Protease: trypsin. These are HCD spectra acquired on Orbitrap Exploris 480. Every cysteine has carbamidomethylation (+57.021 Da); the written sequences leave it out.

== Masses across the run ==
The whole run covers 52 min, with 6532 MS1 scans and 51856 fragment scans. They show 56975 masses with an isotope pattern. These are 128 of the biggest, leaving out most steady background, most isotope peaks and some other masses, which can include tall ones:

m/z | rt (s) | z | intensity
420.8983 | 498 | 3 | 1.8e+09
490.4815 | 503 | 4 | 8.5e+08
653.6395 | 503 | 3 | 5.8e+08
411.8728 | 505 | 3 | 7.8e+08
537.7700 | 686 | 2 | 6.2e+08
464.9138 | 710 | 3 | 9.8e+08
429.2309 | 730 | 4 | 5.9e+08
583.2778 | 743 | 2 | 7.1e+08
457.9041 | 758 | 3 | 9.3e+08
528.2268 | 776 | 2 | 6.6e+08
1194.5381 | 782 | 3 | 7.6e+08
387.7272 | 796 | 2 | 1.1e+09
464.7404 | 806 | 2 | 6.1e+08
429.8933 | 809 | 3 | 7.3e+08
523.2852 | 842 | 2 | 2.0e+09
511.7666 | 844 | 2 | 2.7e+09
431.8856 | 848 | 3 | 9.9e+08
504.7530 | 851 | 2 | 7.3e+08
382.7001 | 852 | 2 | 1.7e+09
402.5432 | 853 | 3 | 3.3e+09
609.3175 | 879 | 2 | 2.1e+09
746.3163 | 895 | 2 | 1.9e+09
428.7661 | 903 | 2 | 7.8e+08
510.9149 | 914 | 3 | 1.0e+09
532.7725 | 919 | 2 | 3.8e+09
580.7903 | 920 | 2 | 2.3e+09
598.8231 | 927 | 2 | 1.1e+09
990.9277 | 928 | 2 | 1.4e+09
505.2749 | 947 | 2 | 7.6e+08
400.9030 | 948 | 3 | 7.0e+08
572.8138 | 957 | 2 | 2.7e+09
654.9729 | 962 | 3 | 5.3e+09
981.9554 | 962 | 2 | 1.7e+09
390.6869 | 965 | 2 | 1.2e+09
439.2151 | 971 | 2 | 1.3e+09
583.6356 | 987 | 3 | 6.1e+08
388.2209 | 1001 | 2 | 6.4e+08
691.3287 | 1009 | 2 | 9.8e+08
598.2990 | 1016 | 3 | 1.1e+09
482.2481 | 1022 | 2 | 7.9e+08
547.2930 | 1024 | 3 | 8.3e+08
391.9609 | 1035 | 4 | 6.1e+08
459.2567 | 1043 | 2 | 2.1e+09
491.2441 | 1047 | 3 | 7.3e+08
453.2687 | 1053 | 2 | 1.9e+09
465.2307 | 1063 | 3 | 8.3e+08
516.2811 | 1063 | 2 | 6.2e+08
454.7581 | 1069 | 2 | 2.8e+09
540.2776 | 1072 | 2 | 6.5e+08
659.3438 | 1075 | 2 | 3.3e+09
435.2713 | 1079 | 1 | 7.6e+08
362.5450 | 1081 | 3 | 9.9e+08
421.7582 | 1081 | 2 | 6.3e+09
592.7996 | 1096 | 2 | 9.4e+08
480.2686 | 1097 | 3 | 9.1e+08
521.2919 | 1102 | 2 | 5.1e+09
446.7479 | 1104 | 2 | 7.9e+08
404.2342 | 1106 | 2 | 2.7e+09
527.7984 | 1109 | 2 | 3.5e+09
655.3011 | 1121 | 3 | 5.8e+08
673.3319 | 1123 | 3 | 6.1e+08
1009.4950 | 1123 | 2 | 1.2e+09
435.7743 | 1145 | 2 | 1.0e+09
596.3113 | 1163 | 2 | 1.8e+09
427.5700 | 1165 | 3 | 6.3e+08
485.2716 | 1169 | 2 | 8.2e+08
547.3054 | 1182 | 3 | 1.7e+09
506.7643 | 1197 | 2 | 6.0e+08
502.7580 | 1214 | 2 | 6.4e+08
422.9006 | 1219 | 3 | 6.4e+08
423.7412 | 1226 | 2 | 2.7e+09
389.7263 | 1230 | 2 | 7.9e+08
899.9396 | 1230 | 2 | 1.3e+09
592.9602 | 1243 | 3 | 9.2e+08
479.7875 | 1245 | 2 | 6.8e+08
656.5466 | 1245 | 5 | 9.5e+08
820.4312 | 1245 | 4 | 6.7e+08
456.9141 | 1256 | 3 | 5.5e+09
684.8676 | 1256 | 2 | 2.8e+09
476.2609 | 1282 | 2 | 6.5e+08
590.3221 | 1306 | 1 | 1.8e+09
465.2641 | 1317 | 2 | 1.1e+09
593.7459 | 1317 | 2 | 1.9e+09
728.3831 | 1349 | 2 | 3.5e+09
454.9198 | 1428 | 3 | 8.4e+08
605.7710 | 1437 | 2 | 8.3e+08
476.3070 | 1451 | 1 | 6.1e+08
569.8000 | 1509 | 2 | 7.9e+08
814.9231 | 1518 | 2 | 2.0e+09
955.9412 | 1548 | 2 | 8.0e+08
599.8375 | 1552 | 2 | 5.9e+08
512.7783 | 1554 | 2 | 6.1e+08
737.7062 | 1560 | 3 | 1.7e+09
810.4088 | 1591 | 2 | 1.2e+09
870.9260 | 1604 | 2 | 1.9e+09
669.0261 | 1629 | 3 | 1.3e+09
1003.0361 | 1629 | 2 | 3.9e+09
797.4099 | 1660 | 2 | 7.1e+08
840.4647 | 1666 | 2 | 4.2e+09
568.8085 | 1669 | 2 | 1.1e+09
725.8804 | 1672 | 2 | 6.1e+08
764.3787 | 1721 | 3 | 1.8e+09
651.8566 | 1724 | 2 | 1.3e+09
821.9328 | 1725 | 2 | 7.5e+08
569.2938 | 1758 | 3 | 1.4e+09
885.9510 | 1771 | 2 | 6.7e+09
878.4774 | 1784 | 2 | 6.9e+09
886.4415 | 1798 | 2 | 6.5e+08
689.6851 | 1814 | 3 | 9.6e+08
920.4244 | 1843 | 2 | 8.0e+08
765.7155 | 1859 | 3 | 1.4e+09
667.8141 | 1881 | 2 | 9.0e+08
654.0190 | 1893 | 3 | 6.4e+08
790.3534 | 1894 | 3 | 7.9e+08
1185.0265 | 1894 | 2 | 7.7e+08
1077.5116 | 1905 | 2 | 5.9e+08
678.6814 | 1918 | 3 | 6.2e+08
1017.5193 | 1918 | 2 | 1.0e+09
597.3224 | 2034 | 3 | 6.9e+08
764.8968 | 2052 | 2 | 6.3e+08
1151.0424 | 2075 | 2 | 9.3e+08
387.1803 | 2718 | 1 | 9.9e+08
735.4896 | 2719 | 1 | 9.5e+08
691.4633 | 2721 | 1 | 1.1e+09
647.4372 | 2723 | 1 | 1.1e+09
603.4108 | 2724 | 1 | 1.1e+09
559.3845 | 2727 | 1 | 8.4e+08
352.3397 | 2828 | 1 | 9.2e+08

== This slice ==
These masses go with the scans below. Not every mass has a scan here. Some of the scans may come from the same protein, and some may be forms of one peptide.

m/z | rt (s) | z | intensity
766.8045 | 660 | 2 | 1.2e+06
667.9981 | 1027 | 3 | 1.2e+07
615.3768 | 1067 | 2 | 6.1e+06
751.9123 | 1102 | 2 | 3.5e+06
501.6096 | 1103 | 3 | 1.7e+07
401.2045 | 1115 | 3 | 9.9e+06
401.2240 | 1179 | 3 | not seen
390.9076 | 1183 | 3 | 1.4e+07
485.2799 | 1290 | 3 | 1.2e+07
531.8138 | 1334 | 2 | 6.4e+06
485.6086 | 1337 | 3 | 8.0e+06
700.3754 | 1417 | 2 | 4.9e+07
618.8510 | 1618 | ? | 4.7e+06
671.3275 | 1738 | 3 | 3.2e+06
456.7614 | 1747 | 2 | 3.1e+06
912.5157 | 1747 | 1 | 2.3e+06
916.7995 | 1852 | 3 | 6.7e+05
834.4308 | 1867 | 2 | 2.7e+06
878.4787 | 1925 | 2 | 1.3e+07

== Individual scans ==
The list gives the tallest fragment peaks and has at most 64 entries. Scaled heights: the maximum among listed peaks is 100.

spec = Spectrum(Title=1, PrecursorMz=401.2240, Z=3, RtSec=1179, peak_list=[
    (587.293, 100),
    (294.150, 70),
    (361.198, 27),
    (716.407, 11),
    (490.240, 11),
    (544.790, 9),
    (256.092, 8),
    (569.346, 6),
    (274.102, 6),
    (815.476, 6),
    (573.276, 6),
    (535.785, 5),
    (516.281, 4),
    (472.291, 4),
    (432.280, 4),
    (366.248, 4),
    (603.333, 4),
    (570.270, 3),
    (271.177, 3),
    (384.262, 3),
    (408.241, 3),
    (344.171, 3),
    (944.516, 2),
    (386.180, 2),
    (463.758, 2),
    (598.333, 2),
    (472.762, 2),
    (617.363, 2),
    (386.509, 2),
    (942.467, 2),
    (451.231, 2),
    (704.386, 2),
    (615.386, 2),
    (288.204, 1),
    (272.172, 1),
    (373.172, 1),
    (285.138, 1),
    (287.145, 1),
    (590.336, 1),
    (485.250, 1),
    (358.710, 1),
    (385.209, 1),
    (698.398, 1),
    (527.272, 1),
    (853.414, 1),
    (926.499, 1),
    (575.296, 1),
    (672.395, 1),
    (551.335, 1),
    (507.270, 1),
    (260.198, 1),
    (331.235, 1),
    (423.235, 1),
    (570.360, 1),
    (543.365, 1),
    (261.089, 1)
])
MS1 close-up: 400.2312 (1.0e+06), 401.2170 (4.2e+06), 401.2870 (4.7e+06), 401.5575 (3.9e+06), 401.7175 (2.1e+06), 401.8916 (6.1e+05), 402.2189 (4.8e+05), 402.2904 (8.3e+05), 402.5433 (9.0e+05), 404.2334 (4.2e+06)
Annotated peaks: 331.235 y_3 +LAK; 432.280 y_4 +T; 569.346 y_5 +H; 716.407 y_6 +F; 358.710 y_6^2; 815.476 y_7 +V; 408.241 y_7^2; 944.516 y_8 +E; 472.762 y_8^2; 516.281 y_9^2 +S; 544.790 y_10^2 +G; 551.335 y_5-18; 698.398 y_6-18; 926.499 y_8-18; 463.758 y_8-18^2; 507.270 y_9-18^2; 535.785 y_10-18^2; 853.414 b_8-18
Likeliest peptide: IGSEVFHTLAK
Reliability: 0.98
Competing matches: -

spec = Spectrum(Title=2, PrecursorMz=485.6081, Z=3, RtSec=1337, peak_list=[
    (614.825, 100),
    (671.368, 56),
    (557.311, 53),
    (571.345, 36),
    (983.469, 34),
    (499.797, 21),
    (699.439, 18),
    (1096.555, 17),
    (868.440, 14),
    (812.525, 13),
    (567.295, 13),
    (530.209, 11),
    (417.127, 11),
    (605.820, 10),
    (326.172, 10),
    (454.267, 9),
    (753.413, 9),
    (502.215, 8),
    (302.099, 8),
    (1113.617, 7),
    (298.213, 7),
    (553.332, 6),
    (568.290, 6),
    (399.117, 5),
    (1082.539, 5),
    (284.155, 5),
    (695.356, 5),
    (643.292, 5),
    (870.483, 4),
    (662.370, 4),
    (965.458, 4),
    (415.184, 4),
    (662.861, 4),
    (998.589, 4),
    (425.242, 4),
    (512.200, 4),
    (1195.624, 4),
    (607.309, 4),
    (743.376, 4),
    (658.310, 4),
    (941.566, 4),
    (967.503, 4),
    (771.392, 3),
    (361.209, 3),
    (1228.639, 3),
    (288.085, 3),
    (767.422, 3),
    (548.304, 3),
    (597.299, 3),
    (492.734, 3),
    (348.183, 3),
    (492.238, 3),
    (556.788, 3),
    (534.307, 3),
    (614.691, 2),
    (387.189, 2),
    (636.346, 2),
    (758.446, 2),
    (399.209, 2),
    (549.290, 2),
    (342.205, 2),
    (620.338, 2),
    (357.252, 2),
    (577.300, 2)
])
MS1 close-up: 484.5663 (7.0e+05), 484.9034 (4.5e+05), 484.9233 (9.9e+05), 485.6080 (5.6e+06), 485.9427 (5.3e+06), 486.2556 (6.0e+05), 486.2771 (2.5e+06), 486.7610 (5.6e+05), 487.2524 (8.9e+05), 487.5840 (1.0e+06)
Annotated peaks: 361.209 y_3 +DVK; 571.345 y_5 +PL; 699.439 y_6 +K; 812.525 y_7 +I; 941.566 y_8 +E; 998.589 y_9 +G; 499.797 y_9^2; 1113.617 y_10 +N(deam); 557.311 y_10^2; 1228.639 y_11 +D; 614.825 y_11^2; 671.368 y_12^2 +L; 342.205 b_3 +ILD; 643.292 b_6 +N(deam)GE; 553.332 y_5-18; 548.304 y_10-18^2; 605.820 y_11-18^2; 288.085 internal-DN(deam)G; 302.099 internal-N(deam)GE; 326.172 internal-PLD; 415.184 internal-N(deam)GEI; 417.127 internal-DN(deam)GE; 425.242 internal-PLDV; 454.267 internal-KPLD
Likeliest peptide: ILDN(deam)GEIKPLDVK
Reliability: 0.99
Competing matches: -

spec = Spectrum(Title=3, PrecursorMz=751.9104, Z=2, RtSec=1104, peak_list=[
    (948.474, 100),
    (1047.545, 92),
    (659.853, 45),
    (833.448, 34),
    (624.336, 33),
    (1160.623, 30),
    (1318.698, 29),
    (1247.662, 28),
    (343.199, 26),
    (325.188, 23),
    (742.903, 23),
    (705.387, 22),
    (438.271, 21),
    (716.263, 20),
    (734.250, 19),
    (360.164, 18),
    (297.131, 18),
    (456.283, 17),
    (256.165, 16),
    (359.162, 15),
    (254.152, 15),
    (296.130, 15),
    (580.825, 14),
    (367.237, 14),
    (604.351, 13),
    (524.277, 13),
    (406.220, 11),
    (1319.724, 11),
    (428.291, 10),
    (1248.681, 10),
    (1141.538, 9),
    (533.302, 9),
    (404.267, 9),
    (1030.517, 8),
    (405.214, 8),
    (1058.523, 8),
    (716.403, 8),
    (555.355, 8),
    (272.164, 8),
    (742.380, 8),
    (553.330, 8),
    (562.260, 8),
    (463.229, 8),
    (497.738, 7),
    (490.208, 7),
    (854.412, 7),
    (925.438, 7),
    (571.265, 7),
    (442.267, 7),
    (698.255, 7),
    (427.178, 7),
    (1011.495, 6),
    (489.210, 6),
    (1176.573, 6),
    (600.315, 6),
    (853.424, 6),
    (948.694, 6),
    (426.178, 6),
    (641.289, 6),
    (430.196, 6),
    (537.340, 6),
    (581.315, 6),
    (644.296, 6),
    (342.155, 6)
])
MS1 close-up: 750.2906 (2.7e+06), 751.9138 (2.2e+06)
Annotated peaks: 404.267 y_3 +TKR; 533.302 y_4 +E; 604.351 y_5 +A; 705.387 y_6 +T; 833.448 y_7 +Q; 948.474 y_8 +D; 1047.545 y_9 +V; 524.277 y_9^2; 1160.623 y_10 +L; 580.825 y_10^2; 1247.662 y_11 +S; 624.336 y_11^2; 1318.698 y_12 +A; 659.853 y_12^2; 716.403 y_13^2 +L; 256.165 b_3 +ALA; 343.199 b_4 +S; 456.283 b_5 +L; 555.355 b_6 +V; 1030.517 y_9-17; 325.188 b_4-18; 438.271 b_5-18; 537.340 b_6-18; 428.291 a_5; 742.903 prec-18^2; 254.152 internal-LAS-18; 272.164 internal-LAS; 430.196 internal-QTAE
Likeliest peptide: ALASLVDQTAETKR
Reliability: 0.99
Competing matches: -

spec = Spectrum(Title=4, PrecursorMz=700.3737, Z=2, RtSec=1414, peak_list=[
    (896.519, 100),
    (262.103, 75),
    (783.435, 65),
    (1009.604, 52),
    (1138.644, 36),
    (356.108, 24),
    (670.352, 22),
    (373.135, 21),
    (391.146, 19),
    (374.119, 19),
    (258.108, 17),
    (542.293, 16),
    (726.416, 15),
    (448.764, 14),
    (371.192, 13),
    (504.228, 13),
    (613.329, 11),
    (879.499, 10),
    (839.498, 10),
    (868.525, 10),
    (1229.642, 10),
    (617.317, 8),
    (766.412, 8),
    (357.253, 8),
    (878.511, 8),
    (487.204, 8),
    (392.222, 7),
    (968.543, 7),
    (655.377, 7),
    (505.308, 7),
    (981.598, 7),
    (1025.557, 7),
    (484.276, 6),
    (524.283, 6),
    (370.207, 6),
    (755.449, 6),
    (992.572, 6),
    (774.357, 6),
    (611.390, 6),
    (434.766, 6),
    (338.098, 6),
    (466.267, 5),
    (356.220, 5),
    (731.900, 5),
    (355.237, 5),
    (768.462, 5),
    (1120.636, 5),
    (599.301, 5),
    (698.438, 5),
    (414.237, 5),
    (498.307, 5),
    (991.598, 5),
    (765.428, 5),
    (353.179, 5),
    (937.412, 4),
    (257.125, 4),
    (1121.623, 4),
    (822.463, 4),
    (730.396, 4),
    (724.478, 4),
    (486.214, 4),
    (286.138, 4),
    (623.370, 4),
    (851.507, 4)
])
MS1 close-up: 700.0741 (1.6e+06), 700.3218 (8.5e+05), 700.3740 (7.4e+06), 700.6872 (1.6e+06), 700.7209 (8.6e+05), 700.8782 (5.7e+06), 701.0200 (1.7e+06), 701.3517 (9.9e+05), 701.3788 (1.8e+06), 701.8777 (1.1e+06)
Annotated peaks: 617.317 y_5; 730.396 y_6 +I; 414.237 y_7^2 +P; 286.138 b_3 +DGL; 670.352 b_7; 783.435 b_8 +I; 765.428 b_8-18
Likeliest peptide: DGLISSPIEELAR
Reliability: 0.90
Competing matches: -

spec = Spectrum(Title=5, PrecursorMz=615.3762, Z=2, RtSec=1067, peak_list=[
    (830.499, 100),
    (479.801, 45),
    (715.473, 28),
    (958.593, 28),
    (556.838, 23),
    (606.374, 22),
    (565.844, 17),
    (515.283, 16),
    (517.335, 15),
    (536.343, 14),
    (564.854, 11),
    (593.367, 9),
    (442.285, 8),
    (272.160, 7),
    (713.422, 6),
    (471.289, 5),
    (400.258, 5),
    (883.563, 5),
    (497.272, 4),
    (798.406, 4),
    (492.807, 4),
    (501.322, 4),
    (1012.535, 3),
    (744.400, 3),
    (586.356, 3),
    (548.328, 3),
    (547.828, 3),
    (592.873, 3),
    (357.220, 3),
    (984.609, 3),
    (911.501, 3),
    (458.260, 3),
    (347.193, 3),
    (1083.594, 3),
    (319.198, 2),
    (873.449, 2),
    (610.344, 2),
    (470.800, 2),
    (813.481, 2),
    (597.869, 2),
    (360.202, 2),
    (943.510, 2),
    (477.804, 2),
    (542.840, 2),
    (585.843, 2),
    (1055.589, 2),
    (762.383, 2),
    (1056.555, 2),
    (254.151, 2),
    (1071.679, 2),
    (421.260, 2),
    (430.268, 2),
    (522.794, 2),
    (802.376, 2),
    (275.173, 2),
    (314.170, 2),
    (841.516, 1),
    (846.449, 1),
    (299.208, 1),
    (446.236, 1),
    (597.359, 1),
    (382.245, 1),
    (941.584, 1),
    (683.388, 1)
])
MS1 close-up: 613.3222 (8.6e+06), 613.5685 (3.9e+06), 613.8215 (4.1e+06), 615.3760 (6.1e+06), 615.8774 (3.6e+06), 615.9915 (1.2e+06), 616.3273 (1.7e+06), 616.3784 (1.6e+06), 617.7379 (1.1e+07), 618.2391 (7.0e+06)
Annotated peaks: 830.499 y_8; 958.593 y_9 +K; 479.801 y_9^2; 1071.679 y_10 +L; 536.343 y_10^2; 564.854 y_11^2 +G; 272.160 b_3 +TGL; 400.258 b_4 +K; 471.289 b_5 +A; 458.260 y_4-18; 470.800 y_9-18^2; 254.151 b_3-18; 382.245 b_4-18; 606.374 prec-18^2; 299.208 internal-GLK
Likeliest peptide: TGLKAGILLDTK
Reliability: 0.90
Competing matches: -

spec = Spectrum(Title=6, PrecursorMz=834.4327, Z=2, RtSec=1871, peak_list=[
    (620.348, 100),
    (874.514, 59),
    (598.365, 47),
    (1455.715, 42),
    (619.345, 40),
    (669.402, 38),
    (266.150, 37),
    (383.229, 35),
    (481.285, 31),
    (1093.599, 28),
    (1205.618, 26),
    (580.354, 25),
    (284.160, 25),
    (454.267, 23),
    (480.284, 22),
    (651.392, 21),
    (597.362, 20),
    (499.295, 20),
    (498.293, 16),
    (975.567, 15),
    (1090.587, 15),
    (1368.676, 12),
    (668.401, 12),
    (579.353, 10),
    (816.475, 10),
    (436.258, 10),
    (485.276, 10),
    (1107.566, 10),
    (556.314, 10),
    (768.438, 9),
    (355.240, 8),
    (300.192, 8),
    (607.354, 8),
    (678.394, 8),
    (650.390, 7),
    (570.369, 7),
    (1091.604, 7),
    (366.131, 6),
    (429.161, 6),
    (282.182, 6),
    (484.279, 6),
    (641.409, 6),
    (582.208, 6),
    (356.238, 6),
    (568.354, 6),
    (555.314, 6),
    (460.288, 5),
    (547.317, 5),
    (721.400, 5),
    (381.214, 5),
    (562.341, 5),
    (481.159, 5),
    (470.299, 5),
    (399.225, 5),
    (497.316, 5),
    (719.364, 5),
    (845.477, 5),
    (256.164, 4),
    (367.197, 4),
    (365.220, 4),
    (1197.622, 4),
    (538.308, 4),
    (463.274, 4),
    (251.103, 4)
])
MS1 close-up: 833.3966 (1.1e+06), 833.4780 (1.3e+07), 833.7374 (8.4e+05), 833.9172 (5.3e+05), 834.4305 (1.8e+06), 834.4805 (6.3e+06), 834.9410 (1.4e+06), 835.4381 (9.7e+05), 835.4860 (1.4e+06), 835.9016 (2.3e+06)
Annotated peaks: 460.288 y_4; 607.354 y_5 +F; 678.394 y_6 +A; 874.514 y_8 +PV; 975.567 y_9 +T; 1090.587 y_10 +D; 1205.618 y_11 +D; 1368.676 y_12 +Y; 1455.715 y_13 +S; 300.192 b_3 +VIS; 282.182 b_3-18; 366.131 internal-SYD; 429.161 internal-DDTP; 481.159 internal-SYDD
Likeliest peptide: VISYDDTPVAFTALR
Reliability: 0.99
Competing matches: -

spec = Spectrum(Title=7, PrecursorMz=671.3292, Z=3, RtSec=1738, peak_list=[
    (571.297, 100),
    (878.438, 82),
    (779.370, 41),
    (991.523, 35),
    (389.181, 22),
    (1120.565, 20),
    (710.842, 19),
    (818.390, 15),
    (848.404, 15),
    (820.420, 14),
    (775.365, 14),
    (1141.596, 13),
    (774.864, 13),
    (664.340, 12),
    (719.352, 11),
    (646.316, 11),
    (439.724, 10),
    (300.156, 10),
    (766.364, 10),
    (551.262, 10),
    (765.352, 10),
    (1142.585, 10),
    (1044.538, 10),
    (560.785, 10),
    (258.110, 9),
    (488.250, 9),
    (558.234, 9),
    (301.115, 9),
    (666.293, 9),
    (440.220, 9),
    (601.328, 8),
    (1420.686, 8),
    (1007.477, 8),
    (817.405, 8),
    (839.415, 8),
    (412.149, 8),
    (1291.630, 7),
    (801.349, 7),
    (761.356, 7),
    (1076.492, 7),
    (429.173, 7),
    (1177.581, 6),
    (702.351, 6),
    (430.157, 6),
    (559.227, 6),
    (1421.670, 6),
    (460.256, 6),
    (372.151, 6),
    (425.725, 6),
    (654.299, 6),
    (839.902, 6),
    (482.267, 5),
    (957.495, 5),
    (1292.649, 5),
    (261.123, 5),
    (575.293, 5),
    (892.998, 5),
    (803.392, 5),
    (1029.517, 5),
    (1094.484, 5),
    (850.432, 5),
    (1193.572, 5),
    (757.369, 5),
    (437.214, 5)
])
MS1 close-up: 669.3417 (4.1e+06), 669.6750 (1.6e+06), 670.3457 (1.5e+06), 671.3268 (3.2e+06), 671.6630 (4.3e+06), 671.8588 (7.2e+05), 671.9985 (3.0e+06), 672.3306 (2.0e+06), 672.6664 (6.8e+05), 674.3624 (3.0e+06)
Annotated peaks: 1120.565 y_10; 560.785 y_10^2; 1177.581 y_11 +G; 1420.686 b_13; 488.250 y_4-17; 575.293 y_5-17; 646.316 y_6-17
Likeliest peptide: VNGYICQGFNPVASFPNK
Reliability: 0.60
Competing matches: -

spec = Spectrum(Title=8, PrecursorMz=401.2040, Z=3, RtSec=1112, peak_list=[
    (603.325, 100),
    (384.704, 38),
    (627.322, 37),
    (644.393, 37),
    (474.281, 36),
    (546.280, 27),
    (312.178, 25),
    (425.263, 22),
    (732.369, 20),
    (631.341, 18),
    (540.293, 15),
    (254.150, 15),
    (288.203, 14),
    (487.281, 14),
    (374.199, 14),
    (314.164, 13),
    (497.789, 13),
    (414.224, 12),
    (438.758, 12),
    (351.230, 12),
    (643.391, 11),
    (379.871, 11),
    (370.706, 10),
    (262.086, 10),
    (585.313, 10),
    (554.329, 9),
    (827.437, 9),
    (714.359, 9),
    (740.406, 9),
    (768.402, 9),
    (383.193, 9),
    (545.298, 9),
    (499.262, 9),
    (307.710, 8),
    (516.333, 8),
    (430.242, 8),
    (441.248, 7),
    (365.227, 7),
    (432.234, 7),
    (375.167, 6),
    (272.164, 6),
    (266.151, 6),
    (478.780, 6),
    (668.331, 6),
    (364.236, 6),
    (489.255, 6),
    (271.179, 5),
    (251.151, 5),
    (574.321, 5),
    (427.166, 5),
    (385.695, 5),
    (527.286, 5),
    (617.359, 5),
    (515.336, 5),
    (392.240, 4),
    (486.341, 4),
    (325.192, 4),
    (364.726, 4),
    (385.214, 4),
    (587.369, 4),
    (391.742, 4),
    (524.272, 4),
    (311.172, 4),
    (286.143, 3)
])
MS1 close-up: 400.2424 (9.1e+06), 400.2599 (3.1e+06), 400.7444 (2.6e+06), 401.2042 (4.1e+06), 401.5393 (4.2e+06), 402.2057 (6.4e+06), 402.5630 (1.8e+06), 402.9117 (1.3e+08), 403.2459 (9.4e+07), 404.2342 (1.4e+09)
Annotated peaks: 312.178 y_2 +HR; 425.263 y_3 +L; 540.293 y_4 +D; 627.322 y_5 +S; 314.164 y_5^2; 740.406 y_6 +L; 370.706 y_6^2; 827.437 y_7 +S; 414.224 y_7^2; 262.086 b_2 +M(ox)N; 375.167 b_3 +L; 311.172 b_3-64; 379.871 prec-64^3
Likeliest peptide: M(ox)NLSLSDLHR
Reliability: 0.99
Competing matches: -

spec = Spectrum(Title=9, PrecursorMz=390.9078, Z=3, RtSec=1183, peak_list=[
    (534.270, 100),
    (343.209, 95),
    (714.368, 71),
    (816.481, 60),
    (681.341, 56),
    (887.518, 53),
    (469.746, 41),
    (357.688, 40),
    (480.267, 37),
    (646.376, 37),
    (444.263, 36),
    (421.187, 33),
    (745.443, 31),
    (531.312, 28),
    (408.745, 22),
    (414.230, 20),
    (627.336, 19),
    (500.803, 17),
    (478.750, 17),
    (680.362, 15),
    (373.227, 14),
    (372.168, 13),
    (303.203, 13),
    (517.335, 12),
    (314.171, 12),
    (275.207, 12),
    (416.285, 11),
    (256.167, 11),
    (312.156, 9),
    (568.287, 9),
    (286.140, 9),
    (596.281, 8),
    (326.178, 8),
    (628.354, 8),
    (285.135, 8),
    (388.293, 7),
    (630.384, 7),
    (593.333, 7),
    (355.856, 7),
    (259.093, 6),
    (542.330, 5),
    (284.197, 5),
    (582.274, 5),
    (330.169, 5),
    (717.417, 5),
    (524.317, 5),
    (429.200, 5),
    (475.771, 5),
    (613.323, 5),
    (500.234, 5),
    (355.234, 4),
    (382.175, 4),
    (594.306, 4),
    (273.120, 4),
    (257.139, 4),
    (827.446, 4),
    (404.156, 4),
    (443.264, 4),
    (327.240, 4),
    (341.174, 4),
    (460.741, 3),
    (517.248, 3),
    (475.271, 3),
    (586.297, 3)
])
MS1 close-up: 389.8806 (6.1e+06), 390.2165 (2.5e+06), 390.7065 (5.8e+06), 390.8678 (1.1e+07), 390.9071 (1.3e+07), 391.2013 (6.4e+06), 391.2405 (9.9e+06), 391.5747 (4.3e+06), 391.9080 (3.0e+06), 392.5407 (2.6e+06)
Annotated peaks: 275.207 y_2 +KK; 388.293 y_3 +L; 517.335 y_4 +E; 646.376 y_5 +E; 745.443 y_6 +V; 373.227 y_6^2; 816.481 y_7 +A; 408.745 y_7^2; 887.518 y_8 +A; 444.263 y_8^2; 500.803 y_9^2 +I; 284.197 b_3 +AVI; 355.234 b_4 +A; 327.240 a_4; 256.167 internal-IAA; 429.200 internal-AVEE
Likeliest peptide: AVIAAVEELKK
Reliability: 0.99
Competing matches: -
Further peaks fit a co-eluting peptide: VKGGLSVDIGVK (3+), giving 303.203 y_3; 416.285 y_4; 531.312 y_5; 542.330 b_6; 630.384 y_6; 717.417 y_7

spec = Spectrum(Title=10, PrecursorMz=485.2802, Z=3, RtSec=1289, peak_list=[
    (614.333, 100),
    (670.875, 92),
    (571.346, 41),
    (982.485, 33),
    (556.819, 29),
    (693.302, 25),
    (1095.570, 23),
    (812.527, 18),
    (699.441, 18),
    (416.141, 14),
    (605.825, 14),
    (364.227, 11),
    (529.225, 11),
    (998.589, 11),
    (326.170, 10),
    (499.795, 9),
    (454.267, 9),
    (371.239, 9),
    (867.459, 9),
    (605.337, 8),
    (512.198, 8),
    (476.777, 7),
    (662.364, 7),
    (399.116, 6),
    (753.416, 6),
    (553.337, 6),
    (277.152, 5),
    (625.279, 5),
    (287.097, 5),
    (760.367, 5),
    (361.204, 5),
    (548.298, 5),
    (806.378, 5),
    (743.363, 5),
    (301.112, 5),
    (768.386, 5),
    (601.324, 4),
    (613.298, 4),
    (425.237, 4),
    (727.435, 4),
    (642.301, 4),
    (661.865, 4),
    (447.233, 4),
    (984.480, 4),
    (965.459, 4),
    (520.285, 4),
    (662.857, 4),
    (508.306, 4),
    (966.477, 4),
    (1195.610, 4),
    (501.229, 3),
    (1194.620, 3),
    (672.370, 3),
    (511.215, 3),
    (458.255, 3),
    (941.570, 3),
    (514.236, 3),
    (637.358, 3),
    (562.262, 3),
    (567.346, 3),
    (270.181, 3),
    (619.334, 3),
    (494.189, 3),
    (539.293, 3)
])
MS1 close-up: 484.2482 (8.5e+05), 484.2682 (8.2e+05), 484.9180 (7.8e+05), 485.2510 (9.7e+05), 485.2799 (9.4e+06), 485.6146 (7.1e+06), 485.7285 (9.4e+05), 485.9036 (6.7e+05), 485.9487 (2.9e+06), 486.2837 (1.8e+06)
Relative to scan 2, this peptide measures about 0.98 Da lighter. Recurring here: that scan's y_3, y_5, y_6, y_7, y_8, y_9 and y_9^2. Moved by the same mass, divided by the ion's charge: that scan's y_10^2 to 556.819, y_11^2 to 614.333, y_12^2 to 670.875.
Annotated peaks: 361.204 y_3 +DVK; 571.346 y_5 +PL; 699.441 y_6 +K; 812.527 y_7 +I; 941.570 y_8 +E; 998.589 y_9 +G; 499.795 y_9^2; 556.819 y_10^2 +N; 614.333 y_11^2 +D; 670.875 y_12^2 +L; 553.337 y_5-18; 605.825 y_11-17^2; 661.865 y_12-18^2; 662.364 y_12-17^2; 625.279 b_6-17; 287.097 internal-DNG; 301.112 internal-NGE; 326.170 internal-PLD; 416.141 internal-DNGE; 425.237 internal-PLDV; 454.267 internal-KPLD
Likeliest peptide: ILDNGEIKPLDVK
Reliability: 0.99
Competing matches: -

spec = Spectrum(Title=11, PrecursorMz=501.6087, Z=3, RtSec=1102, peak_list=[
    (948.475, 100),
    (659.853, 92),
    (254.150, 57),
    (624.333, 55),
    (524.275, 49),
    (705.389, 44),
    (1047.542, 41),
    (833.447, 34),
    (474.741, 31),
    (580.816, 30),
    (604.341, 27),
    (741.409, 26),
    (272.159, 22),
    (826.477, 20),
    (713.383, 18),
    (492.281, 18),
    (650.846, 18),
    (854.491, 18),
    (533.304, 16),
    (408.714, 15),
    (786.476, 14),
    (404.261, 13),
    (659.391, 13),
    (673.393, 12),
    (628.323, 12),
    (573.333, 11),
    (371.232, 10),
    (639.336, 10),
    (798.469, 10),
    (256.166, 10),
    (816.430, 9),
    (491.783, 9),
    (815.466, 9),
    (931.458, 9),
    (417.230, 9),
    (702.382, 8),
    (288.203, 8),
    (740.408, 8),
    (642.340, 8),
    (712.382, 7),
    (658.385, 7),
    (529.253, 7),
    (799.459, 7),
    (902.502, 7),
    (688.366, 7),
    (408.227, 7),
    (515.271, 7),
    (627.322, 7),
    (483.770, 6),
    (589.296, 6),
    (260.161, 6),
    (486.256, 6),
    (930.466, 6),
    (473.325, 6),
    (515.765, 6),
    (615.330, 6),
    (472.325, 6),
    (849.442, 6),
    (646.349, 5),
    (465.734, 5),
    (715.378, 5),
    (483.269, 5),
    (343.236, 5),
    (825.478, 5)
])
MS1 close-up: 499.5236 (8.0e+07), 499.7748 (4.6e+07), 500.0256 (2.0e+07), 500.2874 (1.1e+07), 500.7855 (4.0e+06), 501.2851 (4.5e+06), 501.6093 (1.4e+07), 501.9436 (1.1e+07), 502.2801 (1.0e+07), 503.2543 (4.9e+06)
Same neutral mass as scan 3, at another charge and at about the same time. Shared peaks include scan 3's y_6, y_7, y_8, y_9, y_9^2, y_10^2, y_11^2 and y_12^2.
Annotated peaks: 404.261 y_3 +TKR; 533.304 y_4 +E; 604.341 y_5 +A; 705.389 y_6 +T; 833.447 y_7 +Q; 417.230 y_7^2; 948.475 y_8 +D; 474.741 y_8^2; 1047.542 y_9 +V; 524.275 y_9^2; 580.816 y_10^2 +L; 624.333 y_11^2 +S; 659.853 y_12^2 +A; 256.166 b_3 +ALA; 688.366 y_6-17; 408.227 y_7-18^2; 408.714 y_7-17^2; 930.466 y_8-18; 465.734 y_8-18^2; 515.271 y_9-18^2; 515.765 y_9-17^2; 615.330 y_11-18^2; 650.846 y_12-18^2; 254.150 internal-LAS-18; 272.159 internal-LAS
Likeliest peptide: ALASLVDQTAETKR
Reliability: 0.99
Competing matches: -

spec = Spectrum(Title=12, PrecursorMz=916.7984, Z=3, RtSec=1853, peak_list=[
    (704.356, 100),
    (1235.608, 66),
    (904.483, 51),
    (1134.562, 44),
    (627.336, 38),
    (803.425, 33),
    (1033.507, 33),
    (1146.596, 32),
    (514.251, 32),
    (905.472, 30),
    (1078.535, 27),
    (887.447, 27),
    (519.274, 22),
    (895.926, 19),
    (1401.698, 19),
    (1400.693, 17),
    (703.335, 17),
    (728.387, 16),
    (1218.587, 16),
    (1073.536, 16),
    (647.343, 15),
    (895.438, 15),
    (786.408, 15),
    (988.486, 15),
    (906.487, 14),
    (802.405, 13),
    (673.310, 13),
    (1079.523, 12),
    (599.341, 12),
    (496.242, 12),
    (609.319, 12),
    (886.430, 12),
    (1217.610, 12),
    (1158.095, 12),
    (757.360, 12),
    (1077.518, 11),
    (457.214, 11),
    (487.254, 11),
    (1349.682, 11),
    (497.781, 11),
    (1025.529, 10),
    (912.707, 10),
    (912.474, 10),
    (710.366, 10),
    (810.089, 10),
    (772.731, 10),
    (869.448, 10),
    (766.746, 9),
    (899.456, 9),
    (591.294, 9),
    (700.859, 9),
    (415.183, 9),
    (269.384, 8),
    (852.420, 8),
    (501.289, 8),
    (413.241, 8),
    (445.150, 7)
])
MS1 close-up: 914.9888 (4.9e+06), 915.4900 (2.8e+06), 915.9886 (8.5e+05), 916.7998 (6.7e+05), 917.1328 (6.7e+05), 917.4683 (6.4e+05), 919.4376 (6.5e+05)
Annotated peaks: 519.274 y_5; 647.343 y_6 +Q; 704.356 y_7 +G; 803.425 y_8 +V; 904.483 y_9 +T; 1033.507 y_10 +E; 1134.562 y_11 +T; 1235.608 y_12 +T; 710.366 y_14^2 +AI; 514.251 b_5; 627.336 b_6 +I; 728.387 b_7 +T; 1400.693 b_14; 786.408 y_8-17; 887.447 y_9-17; 1217.610 y_12-18; 1218.587 y_12-17; 1401.698 y_14-18; 496.242 b_5-18; 609.319 b_6-18; 599.341 a_6; 413.241 internal-IDAI
Likeliest peptide: TDSPIITTGSQIDAITTETVGQSGEVK
Reliability: 0.99
Competing matches: -

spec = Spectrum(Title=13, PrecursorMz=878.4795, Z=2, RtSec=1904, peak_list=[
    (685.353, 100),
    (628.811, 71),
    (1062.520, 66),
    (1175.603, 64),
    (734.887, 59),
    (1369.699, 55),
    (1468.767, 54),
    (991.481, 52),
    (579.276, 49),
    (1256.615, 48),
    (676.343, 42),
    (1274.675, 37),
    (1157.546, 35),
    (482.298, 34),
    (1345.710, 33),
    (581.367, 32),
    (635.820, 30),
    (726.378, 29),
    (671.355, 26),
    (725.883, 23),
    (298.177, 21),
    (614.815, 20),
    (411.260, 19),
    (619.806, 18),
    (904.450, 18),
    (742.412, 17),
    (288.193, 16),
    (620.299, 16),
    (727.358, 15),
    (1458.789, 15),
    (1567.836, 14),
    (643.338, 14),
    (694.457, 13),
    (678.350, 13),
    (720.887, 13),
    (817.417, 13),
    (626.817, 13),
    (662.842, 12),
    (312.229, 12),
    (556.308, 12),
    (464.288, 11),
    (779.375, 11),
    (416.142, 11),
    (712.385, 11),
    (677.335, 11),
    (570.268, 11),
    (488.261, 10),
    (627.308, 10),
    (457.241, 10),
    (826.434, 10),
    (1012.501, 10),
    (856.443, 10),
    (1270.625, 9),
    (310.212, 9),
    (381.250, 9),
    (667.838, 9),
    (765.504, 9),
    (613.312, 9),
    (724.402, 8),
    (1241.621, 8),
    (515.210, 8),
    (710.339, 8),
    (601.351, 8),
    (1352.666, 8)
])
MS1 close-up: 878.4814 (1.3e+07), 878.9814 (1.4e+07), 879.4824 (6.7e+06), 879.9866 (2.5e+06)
Annotated peaks: 488.261 y_4; 817.417 y_7 +SEI; 904.450 y_8 +S; 991.481 y_9 +S; 1062.520 y_10 +A; 1175.603 y_11 +L; 1274.675 y_12 +V; 1345.710 y_13 +A; 1458.789 y_14 +L; 298.177 b_3 +TPV; 411.260 b_4 +L; 482.298 b_5 +A; 581.367 b_6 +V; 694.457 b_7 +L; 464.288 b_5-18; 310.212 internal-PVL; 381.250 internal-PVLA
Likeliest peptide: TPVLAVLASSSEIANQR
Reliability: 0.99
Competing matches: -
Further peaks fit a co-eluting peptide: VKEAQSVNEGDVLVVLG (2+), giving 288.193 y_3; 556.308 b_5; 643.338 b_6; 742.412 b_7; 1157.546 b_11; 1256.615 b_12; 1369.699 b_13; 1468.767 b_14; 1567.836 b_15

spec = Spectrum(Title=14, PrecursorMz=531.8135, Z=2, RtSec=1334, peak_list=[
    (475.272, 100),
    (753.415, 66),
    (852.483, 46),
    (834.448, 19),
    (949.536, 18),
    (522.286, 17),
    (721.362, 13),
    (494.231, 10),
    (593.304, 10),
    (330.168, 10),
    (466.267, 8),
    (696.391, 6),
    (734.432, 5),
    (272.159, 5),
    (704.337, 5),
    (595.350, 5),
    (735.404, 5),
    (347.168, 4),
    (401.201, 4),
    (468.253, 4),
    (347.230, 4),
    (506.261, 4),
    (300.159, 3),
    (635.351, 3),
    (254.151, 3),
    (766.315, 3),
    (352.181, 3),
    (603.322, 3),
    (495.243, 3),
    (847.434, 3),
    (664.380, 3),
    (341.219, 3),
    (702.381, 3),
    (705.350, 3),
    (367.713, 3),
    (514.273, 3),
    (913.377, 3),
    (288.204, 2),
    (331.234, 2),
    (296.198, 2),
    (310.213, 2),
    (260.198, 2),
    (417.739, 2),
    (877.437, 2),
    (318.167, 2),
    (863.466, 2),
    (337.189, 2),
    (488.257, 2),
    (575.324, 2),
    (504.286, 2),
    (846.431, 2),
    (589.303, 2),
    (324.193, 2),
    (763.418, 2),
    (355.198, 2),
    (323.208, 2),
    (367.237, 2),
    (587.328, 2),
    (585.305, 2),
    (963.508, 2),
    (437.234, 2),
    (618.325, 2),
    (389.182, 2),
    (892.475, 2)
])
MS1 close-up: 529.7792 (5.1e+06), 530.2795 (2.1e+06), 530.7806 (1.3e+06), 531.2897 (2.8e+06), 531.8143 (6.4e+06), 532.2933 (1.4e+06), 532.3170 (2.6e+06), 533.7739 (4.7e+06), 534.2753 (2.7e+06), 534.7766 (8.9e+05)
Annotated peaks: 347.230 y_3 +VTK; 595.350 y_5 +TF; 696.391 y_6 +T; 753.415 y_7 +G; 852.483 y_8 +V; 949.536 y_9 +P; 475.272 y_9^2; 310.213 b_3 +LPV; 367.237 b_4 +G; 735.404 y_7-18; 417.739 y_8-18^2; 466.267 y_9-18^2; 254.151 internal-PVG; 355.198 internal-PVGT
Likeliest peptide: LPVGTTFVTK
Reliability: 0.99
Competing matches: -

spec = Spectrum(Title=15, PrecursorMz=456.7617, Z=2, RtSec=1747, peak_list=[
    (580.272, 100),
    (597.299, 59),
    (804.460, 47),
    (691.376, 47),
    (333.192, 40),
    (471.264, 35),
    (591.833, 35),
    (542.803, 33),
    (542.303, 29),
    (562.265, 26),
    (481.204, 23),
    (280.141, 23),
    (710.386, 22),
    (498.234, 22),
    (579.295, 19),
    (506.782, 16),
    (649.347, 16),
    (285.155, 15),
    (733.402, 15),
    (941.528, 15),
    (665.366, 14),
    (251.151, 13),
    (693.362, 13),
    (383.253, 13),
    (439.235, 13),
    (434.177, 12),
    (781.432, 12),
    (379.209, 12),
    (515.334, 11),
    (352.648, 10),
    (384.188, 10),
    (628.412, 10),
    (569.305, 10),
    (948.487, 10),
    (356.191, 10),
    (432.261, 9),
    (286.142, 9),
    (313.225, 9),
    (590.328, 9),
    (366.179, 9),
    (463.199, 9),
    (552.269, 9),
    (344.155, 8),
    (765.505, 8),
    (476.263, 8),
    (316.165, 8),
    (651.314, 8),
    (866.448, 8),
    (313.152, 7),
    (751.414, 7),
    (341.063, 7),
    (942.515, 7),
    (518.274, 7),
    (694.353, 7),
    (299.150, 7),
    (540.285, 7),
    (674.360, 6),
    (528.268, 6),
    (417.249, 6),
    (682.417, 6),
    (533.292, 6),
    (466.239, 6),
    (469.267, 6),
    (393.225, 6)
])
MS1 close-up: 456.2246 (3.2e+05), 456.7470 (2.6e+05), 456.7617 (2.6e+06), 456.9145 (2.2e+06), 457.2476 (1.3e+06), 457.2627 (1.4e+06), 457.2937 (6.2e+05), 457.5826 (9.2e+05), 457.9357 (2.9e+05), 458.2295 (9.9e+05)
Annotated peaks: 313.152 b_4; 384.188 b_5 +A; 498.234 b_6 +N; 597.299 b_7 +V; 710.386 b_8 +I; 781.432 b_9 +A; 366.179 b_5-18; 481.204 b_6-17; 579.295 b_7-18; 580.272 b_7-17; 693.362 b_8-17; 285.155 a_4; 569.305 a_7; 344.155 internal-SAAN
Likeliest peptide: GPSAANVIAI
Reliability: 0.98
Competing matches: -
Further peaks fit a co-eluting peptide: ADVAAHITGTVWK (3+), giving 286.142 b_3; 333.192 y_2; 432.261 y_3; 590.328 y_5; 691.376 y_6; 804.460 y_7; 941.528 y_8

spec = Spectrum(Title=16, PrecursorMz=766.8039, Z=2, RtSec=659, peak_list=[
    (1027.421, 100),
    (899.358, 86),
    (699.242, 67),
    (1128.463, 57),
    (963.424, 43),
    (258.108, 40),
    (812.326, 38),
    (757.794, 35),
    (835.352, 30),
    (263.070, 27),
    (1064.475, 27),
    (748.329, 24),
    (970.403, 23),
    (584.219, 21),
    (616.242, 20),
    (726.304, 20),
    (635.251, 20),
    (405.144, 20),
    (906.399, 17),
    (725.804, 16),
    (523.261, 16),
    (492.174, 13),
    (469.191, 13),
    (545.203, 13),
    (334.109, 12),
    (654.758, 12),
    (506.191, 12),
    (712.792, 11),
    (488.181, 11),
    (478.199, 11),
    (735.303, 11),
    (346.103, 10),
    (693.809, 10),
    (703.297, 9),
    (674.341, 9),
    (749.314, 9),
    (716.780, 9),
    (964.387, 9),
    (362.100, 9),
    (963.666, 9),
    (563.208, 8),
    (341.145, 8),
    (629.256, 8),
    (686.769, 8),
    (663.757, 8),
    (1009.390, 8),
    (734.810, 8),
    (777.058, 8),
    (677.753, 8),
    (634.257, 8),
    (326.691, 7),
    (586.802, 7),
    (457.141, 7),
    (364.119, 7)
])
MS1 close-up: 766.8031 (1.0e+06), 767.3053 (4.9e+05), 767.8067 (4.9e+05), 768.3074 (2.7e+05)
Annotated peaks: 469.191 y_3 +MM(diox)R; 584.219 y_4 +D; 699.242 y_5 +D; 812.326 y_6 +I; 899.358 y_7 +S; 970.403 y_8 +A; 1027.421 y_9 +G; 1128.463 y_10 +T; 258.108 b_3 +AAD; 405.144 b_4 +M(ox); 506.191 b_5 +T; 563.208 b_6 +G; 634.257 b_7 +A; 629.256 y_11-18^2; 686.769 y_12-18^2; 341.145 b_4-64; 488.181 b_5-18; 545.203 b_6-18; 616.242 b_7-18; 478.199 a_5; 734.810 prec-64^2; 757.794 prec-18^2; 263.070 internal-DM(ox); 334.109 internal-ADM(ox); 362.100 internal-DDM; 364.119 internal-DM(ox)T
Likeliest peptide: AADM(ox)TGASIDDMM(diox)R
Reliability: 0.45
Competing matches: AADM(ox)TGASIDDM(diox)MR (prob. 0.45)
The site of the modification is ambiguous.

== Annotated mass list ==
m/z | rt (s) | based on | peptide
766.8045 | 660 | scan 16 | AADM(ox)TGASIDDMM(diox)R (site uncertain)
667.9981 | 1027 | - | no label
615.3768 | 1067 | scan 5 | TGLKAGILLDTK
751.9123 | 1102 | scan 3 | ALASLVDQTAETKR
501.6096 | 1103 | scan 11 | ALASLVDQTAETKR
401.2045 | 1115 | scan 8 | M(ox)NLSLSDLHR
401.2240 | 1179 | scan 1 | IGSEVFHTLAK
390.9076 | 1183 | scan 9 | AVIAAVEELKK
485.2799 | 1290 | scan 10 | ILDNGEIKPLDVK
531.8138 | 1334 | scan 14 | LPVGTTFVTK
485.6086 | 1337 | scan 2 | ILDN(deam)GEIKPLDVK
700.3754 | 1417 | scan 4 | DGLISSPIEELAR
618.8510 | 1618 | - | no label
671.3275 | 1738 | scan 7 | VNGYICQGFNPVASFPNK (uncertain)
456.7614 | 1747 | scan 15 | GPSAANVIAI
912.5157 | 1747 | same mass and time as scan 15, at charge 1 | GPSAANVIAI
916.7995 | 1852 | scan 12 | TDSPIITTGSQIDAITTETVGQSGEVK
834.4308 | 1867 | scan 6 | VISYDDTPVAFTALR
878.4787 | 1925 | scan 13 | TPVLAVLASSSEIANQR